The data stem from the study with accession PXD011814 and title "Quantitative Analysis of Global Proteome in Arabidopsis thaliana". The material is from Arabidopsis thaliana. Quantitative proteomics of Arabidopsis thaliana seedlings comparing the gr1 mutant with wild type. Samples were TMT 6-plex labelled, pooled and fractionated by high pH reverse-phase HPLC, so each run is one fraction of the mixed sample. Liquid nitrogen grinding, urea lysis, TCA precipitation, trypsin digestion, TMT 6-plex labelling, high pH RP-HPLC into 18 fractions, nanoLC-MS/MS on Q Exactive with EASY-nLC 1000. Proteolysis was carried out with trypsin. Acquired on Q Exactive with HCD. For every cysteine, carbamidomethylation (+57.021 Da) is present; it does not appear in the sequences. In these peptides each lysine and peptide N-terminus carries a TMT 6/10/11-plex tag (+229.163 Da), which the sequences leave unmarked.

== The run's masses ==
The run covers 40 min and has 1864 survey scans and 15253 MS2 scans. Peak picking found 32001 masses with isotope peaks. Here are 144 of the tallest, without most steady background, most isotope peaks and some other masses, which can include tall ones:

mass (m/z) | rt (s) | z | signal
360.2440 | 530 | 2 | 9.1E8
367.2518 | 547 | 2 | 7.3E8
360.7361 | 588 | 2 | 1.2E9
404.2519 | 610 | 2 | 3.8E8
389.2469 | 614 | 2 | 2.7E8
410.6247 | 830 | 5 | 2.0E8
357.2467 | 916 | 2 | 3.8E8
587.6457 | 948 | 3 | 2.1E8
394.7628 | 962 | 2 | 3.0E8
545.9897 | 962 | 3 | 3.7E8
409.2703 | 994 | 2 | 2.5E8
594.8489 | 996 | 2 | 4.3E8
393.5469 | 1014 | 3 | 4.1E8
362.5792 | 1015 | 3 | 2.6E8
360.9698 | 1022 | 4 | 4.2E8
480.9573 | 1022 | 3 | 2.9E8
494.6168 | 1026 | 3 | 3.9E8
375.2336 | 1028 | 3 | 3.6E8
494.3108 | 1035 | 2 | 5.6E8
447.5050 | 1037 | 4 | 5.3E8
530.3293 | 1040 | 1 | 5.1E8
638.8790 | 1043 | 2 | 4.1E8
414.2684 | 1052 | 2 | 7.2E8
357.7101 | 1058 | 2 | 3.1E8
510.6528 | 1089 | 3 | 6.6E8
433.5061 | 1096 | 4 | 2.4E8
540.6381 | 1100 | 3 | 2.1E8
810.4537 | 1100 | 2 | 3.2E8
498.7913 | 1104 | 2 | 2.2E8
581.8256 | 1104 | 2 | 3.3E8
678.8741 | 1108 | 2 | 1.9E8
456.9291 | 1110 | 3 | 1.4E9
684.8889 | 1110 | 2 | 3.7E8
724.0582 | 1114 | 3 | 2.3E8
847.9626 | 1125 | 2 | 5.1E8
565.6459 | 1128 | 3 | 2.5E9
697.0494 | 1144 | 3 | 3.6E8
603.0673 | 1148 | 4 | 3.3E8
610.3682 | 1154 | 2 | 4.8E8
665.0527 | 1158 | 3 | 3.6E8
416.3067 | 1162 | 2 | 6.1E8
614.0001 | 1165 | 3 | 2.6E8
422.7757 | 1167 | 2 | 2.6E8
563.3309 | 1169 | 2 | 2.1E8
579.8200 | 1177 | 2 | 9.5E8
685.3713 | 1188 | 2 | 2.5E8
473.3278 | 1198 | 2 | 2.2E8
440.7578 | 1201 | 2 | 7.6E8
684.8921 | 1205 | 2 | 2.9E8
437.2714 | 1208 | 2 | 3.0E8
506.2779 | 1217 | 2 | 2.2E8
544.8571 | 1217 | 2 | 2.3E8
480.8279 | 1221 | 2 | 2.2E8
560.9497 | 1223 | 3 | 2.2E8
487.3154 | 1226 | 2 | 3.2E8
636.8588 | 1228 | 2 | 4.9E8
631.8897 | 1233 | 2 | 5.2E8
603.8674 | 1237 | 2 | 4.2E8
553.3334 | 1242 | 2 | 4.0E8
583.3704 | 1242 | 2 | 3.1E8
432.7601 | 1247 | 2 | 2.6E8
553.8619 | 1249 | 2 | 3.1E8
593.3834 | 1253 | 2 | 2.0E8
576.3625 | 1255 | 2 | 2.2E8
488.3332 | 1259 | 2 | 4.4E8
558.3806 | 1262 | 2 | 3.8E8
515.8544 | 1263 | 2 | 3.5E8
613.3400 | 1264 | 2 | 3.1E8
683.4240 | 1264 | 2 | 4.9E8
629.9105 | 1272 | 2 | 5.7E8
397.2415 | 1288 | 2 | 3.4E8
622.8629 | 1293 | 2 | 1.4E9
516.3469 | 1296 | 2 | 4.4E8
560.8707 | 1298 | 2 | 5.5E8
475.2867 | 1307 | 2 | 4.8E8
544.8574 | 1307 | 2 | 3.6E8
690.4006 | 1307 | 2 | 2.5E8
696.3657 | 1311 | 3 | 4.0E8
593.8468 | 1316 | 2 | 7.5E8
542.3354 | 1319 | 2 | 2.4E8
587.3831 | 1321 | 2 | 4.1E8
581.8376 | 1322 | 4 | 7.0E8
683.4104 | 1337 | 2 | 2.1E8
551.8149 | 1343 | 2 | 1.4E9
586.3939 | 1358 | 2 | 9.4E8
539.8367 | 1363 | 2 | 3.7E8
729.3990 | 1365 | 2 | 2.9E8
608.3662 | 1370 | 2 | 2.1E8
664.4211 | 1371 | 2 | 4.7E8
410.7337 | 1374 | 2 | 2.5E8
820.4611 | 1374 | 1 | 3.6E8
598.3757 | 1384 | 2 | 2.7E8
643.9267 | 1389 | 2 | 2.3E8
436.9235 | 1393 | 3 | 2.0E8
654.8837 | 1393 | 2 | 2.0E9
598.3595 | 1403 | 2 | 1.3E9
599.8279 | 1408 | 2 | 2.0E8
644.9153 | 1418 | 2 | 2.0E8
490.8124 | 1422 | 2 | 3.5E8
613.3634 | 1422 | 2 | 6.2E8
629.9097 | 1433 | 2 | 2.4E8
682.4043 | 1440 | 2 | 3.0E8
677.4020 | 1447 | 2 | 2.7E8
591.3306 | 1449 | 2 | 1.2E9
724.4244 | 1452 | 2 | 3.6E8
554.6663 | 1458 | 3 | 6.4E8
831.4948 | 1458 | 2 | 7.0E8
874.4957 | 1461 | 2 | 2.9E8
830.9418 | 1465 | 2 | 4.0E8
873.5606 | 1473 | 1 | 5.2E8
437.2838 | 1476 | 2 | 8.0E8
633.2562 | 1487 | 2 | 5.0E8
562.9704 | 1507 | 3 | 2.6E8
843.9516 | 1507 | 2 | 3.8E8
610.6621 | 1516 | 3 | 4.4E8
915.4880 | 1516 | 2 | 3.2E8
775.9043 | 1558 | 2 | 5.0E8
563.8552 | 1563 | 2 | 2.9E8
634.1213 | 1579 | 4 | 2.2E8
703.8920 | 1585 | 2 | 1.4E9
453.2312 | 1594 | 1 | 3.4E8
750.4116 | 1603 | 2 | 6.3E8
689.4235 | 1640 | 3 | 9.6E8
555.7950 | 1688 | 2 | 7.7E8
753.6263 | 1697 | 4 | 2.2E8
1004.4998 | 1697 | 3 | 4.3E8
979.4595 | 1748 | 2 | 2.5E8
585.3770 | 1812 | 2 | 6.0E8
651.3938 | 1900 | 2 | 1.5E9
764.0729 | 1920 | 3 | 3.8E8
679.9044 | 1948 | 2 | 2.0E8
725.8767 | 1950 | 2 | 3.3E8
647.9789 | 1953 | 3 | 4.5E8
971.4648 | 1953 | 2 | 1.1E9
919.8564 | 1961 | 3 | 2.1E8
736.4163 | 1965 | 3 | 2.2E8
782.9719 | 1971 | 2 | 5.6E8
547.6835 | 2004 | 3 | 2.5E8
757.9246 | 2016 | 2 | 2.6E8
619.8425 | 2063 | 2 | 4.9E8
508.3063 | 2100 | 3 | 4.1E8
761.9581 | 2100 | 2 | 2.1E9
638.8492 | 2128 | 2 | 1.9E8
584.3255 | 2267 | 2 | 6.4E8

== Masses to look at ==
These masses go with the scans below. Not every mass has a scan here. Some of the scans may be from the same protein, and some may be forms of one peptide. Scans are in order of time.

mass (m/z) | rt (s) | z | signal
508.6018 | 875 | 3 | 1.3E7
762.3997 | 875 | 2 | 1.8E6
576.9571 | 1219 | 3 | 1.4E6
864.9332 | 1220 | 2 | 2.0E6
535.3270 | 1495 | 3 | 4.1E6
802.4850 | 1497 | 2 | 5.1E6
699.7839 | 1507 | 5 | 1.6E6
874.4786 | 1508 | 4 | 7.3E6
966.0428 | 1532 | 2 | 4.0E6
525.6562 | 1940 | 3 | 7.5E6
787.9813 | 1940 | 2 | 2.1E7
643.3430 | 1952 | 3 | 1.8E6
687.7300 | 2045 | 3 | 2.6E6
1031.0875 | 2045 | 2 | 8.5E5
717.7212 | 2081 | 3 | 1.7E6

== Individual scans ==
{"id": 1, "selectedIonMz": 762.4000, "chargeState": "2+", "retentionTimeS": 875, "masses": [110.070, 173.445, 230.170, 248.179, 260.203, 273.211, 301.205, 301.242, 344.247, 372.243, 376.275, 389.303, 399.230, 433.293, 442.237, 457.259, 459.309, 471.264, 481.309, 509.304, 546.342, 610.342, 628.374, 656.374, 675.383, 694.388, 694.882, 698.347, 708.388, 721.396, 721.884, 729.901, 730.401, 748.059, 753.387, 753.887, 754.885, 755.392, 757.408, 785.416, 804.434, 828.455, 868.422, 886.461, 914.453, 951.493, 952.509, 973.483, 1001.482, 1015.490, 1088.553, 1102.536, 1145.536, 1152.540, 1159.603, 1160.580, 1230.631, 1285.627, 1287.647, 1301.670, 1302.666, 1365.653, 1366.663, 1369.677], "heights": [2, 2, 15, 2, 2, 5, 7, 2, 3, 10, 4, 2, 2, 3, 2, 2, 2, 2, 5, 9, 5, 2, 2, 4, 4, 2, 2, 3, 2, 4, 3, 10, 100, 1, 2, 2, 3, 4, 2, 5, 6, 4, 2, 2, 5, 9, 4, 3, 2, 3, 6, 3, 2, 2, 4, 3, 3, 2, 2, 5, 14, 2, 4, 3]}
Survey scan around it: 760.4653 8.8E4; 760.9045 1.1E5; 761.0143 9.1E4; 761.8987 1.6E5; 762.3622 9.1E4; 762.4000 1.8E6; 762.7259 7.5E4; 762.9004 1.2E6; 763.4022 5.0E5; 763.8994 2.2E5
Candidates, best first: {"AAHFEESM[+15.9949]K": "very high"}
Assignments:
730.401	prec-CH4SO^2+
230.170	whole tag
372.243	b_2
951.493	y_6-CH4SO
509.304	b_3
301.205	b_1
1088.553	y_7-CH4SO
273.211	a_1
785.416	b_5
546.342	y_3-CH4SO
914.453	b_6
481.309	a_3
376.275	y_1
656.374	b_4
675.383	y_4-CH4SO
344.247	a_2
973.483	a_7
1015.490	y_6
628.374	a_4
753.887	prec-NH3^2+
459.309	y_2-CH4SO
868.422	y_5
1001.482	b_7
1152.540	y_7
886.461	a_6
610.342	y_3
110.070	imm. H
753.387	prec-H2O^2+

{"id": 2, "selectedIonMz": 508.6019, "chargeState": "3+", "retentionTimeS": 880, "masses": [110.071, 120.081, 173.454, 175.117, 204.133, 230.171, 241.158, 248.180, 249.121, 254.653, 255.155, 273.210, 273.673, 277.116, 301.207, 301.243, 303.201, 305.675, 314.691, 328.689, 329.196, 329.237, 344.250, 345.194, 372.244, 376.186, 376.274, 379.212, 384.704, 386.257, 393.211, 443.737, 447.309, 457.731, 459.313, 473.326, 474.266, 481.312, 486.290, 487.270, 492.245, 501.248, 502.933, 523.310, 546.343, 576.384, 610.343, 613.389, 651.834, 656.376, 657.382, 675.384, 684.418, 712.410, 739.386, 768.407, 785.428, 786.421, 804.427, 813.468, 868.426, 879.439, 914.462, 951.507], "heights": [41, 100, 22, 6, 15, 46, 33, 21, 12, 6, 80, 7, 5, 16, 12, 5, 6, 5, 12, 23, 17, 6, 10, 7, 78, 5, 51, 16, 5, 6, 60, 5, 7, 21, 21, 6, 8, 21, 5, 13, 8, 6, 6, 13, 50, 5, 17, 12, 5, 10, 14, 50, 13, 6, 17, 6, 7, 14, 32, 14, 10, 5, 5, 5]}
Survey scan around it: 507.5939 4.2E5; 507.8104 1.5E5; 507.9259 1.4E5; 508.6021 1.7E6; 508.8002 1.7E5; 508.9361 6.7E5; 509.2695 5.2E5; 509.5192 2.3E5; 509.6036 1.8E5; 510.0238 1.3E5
The same neutral mass as scan 1, at another charge and at about the same time. The peaks in common include that scan's b_1, b_2, b_4, b_6, y_1, y_3 and y_5.
Candidates, best first: {"AAHFEESM[+15.9949]K": "very high"}
Assignments:
120.081	imm. F
255.155	b_3^2+
372.244	b_2
393.211	b_5^2+
376.274	y_1
546.343	y_3-CH4SO
675.384	y_4-CH4SO
230.171	whole tag
110.071	imm. H
804.427	y_5-CH4SO
328.689	b_4^2+
457.731	b_6^2+
481.312	a_3
459.313	y_2-CH4SO
739.386	y_4
610.343	y_3
277.116	internal FE
523.310	y_2
487.270	prec-CH4SO^3+
301.207	b_1
249.121	internal FE-CO
868.426	y_5
344.250	a_2
656.376	b_4
492.245	b_7-H2O^2+
273.210	a_1
501.248	b_7^2+
914.462	b_6
273.673	y_3-CH4SO^2+
305.675	y_3^2+

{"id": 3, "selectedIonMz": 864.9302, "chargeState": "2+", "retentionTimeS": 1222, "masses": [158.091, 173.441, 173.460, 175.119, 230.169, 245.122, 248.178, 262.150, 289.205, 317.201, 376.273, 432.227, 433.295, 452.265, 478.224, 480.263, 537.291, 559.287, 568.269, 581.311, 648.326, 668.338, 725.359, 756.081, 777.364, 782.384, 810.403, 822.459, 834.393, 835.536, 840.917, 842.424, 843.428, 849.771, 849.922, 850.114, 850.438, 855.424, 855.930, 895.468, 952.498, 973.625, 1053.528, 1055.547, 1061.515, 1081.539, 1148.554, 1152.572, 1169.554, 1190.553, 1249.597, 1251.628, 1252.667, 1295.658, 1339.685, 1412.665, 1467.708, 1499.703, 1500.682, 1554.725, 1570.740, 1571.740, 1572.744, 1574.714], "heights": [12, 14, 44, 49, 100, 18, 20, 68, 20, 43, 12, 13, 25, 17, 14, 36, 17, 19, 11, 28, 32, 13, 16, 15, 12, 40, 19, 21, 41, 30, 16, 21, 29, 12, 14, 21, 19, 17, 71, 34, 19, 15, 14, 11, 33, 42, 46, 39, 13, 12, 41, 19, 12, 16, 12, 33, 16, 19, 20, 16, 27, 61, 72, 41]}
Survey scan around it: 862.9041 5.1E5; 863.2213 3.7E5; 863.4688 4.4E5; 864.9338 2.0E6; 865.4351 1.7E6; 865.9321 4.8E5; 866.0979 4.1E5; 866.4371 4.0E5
Candidates, best first: {"SYTSGGLGEAVSESR": "very high"}
Assignments:
230.169	whole tag
855.930	prec-H2O^2+
262.150	y_2
175.119	y_1
1148.554	y_12
317.201	b_1
1081.539	b_9
834.393	y_8
1249.597	y_13
782.384	b_6
1152.572	b_10
480.263	b_2
895.468	b_7
1412.665	y_14
1061.515	y_11
648.326	y_6
581.311	b_3
289.205	a_1
952.498	b_8
1251.628	b_11
559.287	y_5-H2O
245.122	y_2-NH3
452.265	a_2
725.359	b_5
1554.725	b_14
1467.708	b_13
478.224	y_4
668.338	b_4
158.091	y_1-NH3
777.364	y_7

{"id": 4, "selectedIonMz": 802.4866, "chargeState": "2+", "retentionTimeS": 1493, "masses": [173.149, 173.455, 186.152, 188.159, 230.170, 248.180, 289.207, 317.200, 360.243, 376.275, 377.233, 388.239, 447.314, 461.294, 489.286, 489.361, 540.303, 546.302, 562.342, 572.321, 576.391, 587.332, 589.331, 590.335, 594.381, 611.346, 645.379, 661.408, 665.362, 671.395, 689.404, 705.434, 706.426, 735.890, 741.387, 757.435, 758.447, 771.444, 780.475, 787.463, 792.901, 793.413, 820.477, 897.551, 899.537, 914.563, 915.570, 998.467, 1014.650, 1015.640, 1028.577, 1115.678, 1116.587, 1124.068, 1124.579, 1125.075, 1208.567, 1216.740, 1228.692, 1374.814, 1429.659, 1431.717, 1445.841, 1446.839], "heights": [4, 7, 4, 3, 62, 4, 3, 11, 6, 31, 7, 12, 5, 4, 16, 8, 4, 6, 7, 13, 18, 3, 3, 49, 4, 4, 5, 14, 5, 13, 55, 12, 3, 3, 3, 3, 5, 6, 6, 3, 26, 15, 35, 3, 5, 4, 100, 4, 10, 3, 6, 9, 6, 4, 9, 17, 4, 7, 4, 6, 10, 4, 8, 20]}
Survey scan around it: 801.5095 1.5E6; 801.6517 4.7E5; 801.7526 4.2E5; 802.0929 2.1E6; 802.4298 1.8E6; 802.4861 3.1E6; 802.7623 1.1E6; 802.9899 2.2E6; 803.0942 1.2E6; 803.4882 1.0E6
Candidates, best first: {"SATTVPIESLK": "very high"}
Assignments:
915.570	y_6
230.170	whole tag
689.404	b_5
590.335	b_4
376.275	y_1
576.391	y_3
489.286	b_3
661.408	a_5
671.395	b_5-H2O
572.321	b_4-H2O
705.434	y_4
388.239	b_2
317.200	b_1
1014.650	y_7
1115.678	y_8
489.361	y_2
1216.740	y_9
562.342	a_4
360.243	a_2
1028.577	b_8
899.537	b_7
540.303	internal PIESL
1228.692	b_10
461.294	a_3
289.207	a_1
897.551	y_6-H2O

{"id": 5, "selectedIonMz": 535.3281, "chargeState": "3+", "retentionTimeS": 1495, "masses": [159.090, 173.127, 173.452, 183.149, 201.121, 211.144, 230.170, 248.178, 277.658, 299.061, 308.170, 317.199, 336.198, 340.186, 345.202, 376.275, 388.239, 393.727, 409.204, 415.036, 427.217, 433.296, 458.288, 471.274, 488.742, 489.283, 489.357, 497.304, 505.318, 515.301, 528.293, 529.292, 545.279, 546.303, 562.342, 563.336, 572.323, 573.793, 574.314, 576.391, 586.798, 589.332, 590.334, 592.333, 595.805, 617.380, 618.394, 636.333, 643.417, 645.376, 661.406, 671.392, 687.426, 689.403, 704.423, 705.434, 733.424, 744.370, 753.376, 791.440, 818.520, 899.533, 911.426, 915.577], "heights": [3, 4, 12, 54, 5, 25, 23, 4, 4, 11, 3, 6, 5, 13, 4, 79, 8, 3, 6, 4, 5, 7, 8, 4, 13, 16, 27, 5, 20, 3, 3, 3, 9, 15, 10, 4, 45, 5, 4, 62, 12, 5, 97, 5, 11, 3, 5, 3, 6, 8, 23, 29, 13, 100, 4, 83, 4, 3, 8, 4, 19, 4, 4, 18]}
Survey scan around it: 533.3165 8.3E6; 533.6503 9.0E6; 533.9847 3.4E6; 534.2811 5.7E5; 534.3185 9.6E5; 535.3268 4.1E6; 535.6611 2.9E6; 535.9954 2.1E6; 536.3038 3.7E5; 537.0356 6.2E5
The same neutral mass as scan 4, in a different charge state and at about the same time. The peaks in common include that scan's b_4, b_5, b_7, y_1, y_2, y_3, y_4 and y_6.
Candidates, best first: {"SATTVPIESLK": "very high"}
Assignments:
689.403	b_5
590.334	b_4
705.434	y_4
376.275	y_1
576.391	y_3
183.149	internal PI-CO
572.323	b_4-H2O
671.392	b_5-H2O
489.357	y_2
211.144	internal PI
230.170	whole tag
661.406	a_5
818.520	y_5
915.577	y_6
489.283	b_3
340.186	internal PIE
687.426	y_4-H2O
562.342	a_4
458.288	y_6^2+
388.239	b_2
317.199	b_1
201.121	internal TV
427.217	internal PIES
173.127	internal TV-CO
899.533	b_7
471.274	b_3-H2O

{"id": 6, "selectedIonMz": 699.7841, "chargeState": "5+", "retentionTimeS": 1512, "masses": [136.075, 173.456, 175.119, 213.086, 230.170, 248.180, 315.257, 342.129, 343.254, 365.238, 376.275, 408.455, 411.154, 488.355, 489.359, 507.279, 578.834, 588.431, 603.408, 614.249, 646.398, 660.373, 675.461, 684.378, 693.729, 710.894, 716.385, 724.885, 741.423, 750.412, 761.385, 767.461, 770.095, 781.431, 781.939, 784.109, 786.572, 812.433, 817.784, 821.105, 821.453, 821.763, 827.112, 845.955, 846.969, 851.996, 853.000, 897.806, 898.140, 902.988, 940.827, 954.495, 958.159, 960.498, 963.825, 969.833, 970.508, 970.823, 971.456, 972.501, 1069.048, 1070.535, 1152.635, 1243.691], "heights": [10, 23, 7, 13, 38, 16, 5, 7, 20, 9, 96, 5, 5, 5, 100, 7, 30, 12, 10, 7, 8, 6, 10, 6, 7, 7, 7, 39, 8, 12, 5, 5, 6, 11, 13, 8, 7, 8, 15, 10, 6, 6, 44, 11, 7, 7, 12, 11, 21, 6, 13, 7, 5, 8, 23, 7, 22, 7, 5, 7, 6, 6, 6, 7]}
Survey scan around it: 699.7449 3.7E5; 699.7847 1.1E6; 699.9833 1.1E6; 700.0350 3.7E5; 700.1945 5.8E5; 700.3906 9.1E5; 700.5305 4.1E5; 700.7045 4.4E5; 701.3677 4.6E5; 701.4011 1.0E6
Candidates, best first: {"LPEDKDYELENSKTEPDESVLK": "very high"}
Assignments:
489.359	y_2
376.275	y_1
827.112	b_15^3+
724.885	b_8^2+
230.170	whole tag
578.834	b_6^2+
898.140	b_17^3+ isotope
343.254	b_1
781.939	b_9^2+ isotope
940.827	b_18^3+
213.086	internal PD
588.431	y_3
750.412	b_13^3+
845.955	b_10^2+
897.806	b_17^3+
781.431	b_9^2+
675.461	y_4
136.075	imm. Y
784.109	b_14^3+
969.833	b_19^3+
716.385	b_8-NH3^2+
342.129	internal PED
660.373	b_7^2+
684.378	b_4
902.988	b_11^2+
315.257	a_1

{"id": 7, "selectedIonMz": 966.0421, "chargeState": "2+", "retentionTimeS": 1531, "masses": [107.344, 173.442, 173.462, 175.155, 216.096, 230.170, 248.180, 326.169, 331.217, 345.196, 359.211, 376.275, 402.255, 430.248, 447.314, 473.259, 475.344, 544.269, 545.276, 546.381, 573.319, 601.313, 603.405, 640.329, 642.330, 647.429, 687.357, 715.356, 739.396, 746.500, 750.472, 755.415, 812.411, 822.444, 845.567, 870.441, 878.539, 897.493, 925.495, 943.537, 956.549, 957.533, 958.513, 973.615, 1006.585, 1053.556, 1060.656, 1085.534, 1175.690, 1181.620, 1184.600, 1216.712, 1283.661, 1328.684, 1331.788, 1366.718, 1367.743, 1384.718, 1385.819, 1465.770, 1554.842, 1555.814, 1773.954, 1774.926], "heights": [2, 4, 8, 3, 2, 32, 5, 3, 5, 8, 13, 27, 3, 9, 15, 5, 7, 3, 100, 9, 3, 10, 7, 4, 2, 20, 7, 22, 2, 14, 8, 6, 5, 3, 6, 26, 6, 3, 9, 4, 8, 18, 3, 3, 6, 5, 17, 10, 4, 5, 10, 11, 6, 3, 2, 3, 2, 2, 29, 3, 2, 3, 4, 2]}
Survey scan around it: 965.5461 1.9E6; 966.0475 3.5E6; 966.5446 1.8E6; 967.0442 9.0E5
Candidates, best first: {"DQQNPIQQFQVK": "very high"}
Assignments:
230.170	whole tag
376.275	y_1
715.356	b_4
957.533	prec-NH3^2+
1216.712	y_8
601.313	b_3
925.495	b_6
750.472	y_4
345.196	b_1
603.405	y_3
475.344	y_2
878.539	y_5
1006.585	y_6
1053.556	b_7
1181.620	b_8
812.411	b_5
473.259	b_2
573.319	a_3
1328.684	b_9
1555.814	b_11
Likely interfering peptide: EADPLDSQVVTVAK (2+, m/z 965.55): b_2 430.248, y_2 447.314, b_3 545.276, y_3 546.381, b_4 642.330, y_4 647.429, y_5 746.500, b_5 755.415, y_6 845.567, b_6 870.441, y_8 1060.656, b_8 1085.534, y_9 1175.690, b_9 1184.600, b_10 1283.661, b_11 1384.718, y_11 1385.819

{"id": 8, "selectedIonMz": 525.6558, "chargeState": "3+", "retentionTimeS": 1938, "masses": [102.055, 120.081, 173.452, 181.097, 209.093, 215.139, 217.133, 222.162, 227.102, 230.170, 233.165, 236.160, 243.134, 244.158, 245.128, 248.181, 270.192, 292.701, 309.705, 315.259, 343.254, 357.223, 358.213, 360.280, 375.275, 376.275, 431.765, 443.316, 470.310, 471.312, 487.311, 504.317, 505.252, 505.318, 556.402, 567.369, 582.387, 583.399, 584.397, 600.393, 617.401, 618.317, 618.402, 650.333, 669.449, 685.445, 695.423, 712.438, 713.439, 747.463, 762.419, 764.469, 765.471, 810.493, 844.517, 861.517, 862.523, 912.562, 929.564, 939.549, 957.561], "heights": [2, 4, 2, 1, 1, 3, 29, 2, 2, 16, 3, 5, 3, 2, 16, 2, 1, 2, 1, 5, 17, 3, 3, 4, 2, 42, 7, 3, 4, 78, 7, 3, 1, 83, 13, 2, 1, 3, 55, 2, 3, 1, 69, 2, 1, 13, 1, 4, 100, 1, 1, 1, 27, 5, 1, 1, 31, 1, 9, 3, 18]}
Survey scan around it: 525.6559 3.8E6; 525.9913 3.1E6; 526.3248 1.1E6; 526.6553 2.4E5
Candidates, best first: {"IQIEPFLEK": "very high"}
Assignments:
713.439	b_4
505.318	y_2
471.312	b_2
618.402	y_3
584.397	b_3
376.275	y_1
862.523	y_5
217.133	internal PF-CO
765.471	y_4
957.561	b_6
343.254	b_1
245.128	internal PF
230.170	whole tag
685.445	a_4
556.402	a_3
929.564	a_6
487.311	y_2-H2O
431.765	y_5^2+
315.259	a_1
810.493	b_5
120.081	imm. F
358.213	internal PFL
243.134	internal IE
443.316	a_2
939.549	b_6-H2O
215.139	internal IE-CO
227.102	internal EP
567.369	b_3-NH3
244.158	y_2-H2O^2+
102.055	imm. E
600.393	y_3-H2O
309.705	y_3^2+
695.423	b_4-H2O
844.517	y_5-H2O
747.463	y_4-H2O
209.093	internal EP-H2O

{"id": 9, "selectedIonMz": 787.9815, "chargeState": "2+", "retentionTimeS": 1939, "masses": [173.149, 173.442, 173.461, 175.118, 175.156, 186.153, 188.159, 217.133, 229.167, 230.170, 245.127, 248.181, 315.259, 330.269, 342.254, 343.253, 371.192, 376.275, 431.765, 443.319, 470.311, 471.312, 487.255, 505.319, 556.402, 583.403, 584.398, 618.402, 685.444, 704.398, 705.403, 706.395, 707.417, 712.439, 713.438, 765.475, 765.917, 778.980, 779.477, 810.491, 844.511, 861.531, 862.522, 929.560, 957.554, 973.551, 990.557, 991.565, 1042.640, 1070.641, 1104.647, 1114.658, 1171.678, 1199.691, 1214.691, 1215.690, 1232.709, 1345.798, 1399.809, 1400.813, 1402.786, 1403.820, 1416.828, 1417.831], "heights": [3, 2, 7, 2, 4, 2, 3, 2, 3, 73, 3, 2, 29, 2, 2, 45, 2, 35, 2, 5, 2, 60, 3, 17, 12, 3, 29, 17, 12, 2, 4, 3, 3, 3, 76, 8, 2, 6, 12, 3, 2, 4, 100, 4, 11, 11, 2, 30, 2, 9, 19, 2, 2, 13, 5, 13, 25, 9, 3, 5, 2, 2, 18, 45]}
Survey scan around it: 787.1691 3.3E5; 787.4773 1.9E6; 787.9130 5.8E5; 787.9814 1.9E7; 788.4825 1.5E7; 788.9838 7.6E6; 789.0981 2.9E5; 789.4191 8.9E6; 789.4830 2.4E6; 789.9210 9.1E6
The same neutral mass as scan 8, at another charge and at about the same time. Shared peaks include scan 8's b_5, b_6, y_1, y_2, y_3, y_4, y_5 and y_5^2+.
Candidates, best first: {"IQIEPFLEK": "very high"}
Assignments:
862.522	y_5
713.438	b_4
230.170	whole tag
471.312	b_2
343.253	b_1
376.275	y_1
991.565	y_6
584.398	b_3
315.259	a_1
1232.709	y_8
1104.647	y_7
618.402	y_3
505.319	y_2
1215.690	y_8-NH3
1199.691	b_8
685.444	a_4
556.402	a_3
957.554	b_6
973.551	y_6-H2O
1070.641	b_7
765.475	y_4
778.980	prec-H2O^2+
1214.691	y_8-H2O
443.319	a_2
929.560	a_6
810.491	b_5
487.255	internal IEPF
245.127	internal PF
844.511	y_5-H2O
431.765	y_5^2+
371.192	internal QIE
217.133	internal PF-CO

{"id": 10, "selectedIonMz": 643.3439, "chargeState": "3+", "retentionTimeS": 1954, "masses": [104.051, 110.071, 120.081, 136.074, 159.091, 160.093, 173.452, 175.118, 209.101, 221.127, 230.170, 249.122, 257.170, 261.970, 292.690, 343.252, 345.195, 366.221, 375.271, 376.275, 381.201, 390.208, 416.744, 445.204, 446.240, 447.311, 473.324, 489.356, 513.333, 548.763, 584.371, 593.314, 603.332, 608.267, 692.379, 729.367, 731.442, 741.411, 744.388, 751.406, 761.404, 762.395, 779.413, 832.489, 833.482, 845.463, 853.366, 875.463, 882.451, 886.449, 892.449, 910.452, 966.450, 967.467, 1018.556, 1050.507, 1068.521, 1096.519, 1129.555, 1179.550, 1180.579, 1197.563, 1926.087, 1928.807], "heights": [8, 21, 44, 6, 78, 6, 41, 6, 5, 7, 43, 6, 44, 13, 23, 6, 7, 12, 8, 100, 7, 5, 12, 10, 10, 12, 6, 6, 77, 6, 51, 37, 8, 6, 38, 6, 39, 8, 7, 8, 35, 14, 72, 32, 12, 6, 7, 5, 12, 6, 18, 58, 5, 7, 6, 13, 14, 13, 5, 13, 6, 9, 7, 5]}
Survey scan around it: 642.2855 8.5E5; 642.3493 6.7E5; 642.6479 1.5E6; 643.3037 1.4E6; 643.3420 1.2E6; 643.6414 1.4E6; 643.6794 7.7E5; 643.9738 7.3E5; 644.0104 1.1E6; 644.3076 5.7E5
Candidates, best first: {"DTFVSMWTFAHK": "very high"}
Assignments:
376.275	y_1
159.091	imm. W
513.333	y_2
779.413	b_5
910.452	b_6
584.371	y_3
120.081	imm. F
257.170	y_2^2+
230.170	whole tag
731.442	y_4
692.379	b_4
593.314	b_3
761.404	b_5-H2O
832.489	y_5
292.690	y_3^2+
110.071	imm. H
892.449	b_6-H2O
1096.519	b_7
1179.550	b_8-H2O
416.744	y_5^2+
366.221	y_4^2+
446.240	b_2
1197.563	b_8
104.051	imm. M
345.195	b_1
221.127	internal TF-CO
160.093	imm. W isotope
249.122	internal TF
1018.556	y_6
209.101	internal AH

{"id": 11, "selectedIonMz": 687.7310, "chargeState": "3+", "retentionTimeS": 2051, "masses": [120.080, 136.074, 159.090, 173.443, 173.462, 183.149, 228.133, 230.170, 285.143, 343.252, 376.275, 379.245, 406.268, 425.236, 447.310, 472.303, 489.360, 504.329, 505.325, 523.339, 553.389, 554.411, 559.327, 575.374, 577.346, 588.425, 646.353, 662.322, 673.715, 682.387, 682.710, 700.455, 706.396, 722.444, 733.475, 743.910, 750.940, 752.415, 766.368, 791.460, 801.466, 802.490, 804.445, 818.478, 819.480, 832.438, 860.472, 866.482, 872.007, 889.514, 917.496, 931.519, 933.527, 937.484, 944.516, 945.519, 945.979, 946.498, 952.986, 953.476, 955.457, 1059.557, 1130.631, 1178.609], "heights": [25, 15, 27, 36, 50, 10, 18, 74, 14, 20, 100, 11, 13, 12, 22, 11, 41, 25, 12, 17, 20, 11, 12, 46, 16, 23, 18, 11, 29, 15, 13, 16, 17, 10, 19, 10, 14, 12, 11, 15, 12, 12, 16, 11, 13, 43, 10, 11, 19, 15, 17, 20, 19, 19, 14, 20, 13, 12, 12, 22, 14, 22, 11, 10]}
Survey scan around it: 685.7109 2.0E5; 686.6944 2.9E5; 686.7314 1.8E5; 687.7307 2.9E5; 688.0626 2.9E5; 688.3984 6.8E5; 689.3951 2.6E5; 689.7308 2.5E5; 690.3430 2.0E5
Candidates, best first: {"TLDSWINISNLAQK": "very high"}
Assignments:
376.275	y_1
230.170	whole tag
575.374	y_3
832.438	b_5
159.090	imm. W
504.329	y_2
1059.557	b_7
945.519	b_6
646.353	b_4
889.514	y_6
559.327	b_3
802.490	y_5

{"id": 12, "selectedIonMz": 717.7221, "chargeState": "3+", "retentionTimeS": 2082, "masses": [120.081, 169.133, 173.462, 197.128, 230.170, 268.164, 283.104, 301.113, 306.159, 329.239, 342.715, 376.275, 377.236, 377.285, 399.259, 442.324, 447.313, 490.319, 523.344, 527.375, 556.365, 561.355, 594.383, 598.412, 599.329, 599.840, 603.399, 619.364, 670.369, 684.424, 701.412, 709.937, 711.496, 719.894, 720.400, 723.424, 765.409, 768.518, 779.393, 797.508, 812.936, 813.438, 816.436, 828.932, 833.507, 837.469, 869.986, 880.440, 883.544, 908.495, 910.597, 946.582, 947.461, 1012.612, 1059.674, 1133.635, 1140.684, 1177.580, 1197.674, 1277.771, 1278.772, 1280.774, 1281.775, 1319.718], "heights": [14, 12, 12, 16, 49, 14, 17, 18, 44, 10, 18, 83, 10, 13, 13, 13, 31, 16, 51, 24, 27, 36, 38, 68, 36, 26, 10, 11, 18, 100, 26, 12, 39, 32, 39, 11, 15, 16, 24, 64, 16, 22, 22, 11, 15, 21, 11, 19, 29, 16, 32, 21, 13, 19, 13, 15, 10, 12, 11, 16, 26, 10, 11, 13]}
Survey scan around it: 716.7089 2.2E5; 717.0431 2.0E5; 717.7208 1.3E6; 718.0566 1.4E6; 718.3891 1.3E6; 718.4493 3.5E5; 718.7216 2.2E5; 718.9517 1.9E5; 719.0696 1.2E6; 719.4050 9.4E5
Candidates, best first: {"VLNQLLTEMDGM[+15.9949]NAK": "very high"}
Assignments:
684.424	b_4
376.275	y_1
797.508	b_5
230.170	whole tag
561.355	y_3
910.597	b_6
447.313	y_2
556.365	b_3
701.412	y_5-CH4SO
816.436	y_6-CH4SO
880.440	y_6
765.409	y_5
442.324	b_2
329.239	b_1
1140.684	b_8

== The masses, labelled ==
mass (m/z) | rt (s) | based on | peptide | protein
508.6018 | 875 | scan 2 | AAHFEESM[+15.9949]K | CDC48A (or a close relative)
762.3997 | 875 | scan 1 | AAHFEESM[+15.9949]K | CDC48A (or a close relative)
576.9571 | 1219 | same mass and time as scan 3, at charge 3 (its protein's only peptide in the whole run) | SYTSGGLGEAVSESR | AGD14 (rests on one peptide)
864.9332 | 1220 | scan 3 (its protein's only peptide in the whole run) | SYTSGGLGEAVSESR | AGD14 (rests on one peptide)
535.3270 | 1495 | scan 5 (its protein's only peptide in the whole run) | SATTVPIESLK | GPAT4 (rests on one peptide)
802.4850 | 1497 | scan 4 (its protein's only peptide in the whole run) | SATTVPIESLK | GPAT4 (rests on one peptide)
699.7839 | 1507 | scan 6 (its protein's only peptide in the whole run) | LPEDKDYELENSKTEPDESVLK | UGT74C1 (rests on one peptide)
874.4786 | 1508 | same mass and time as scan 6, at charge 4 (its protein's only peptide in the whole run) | LPEDKDYELENSKTEPDESVLK | UGT74C1 (rests on one peptide)
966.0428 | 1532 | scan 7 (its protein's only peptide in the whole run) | DQQNPIQQFQVK | HP30-1 (or a close relative) (rests on one peptide)
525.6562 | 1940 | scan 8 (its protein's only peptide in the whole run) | IQIEPFLEK | At5g03900 (rests on one peptide)
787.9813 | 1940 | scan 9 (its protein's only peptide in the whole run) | IQIEPFLEK | At5g03900 (rests on one peptide)
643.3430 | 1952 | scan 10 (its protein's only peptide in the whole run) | DTFVSMWTFAHK | SOT17 (rests on one peptide)
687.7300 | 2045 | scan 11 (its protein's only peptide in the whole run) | TLDSWINISNLAQK | PAT1 (rests on one peptide)
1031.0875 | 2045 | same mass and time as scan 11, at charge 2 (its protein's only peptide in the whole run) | TLDSWINISNLAQK | PAT1 (rests on one peptide)
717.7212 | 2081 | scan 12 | VLNQLLTEMDGM[+15.9949]NAK | CDC48A (or a close relative)

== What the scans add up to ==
- Scans 1, 2 and 12: 2 peptides of Cell division control protein 48 homolog A (CDC48A, P54609). These scans cover residues 604-618 and 737-745 of its 809 residues. Each could also come from a close relative.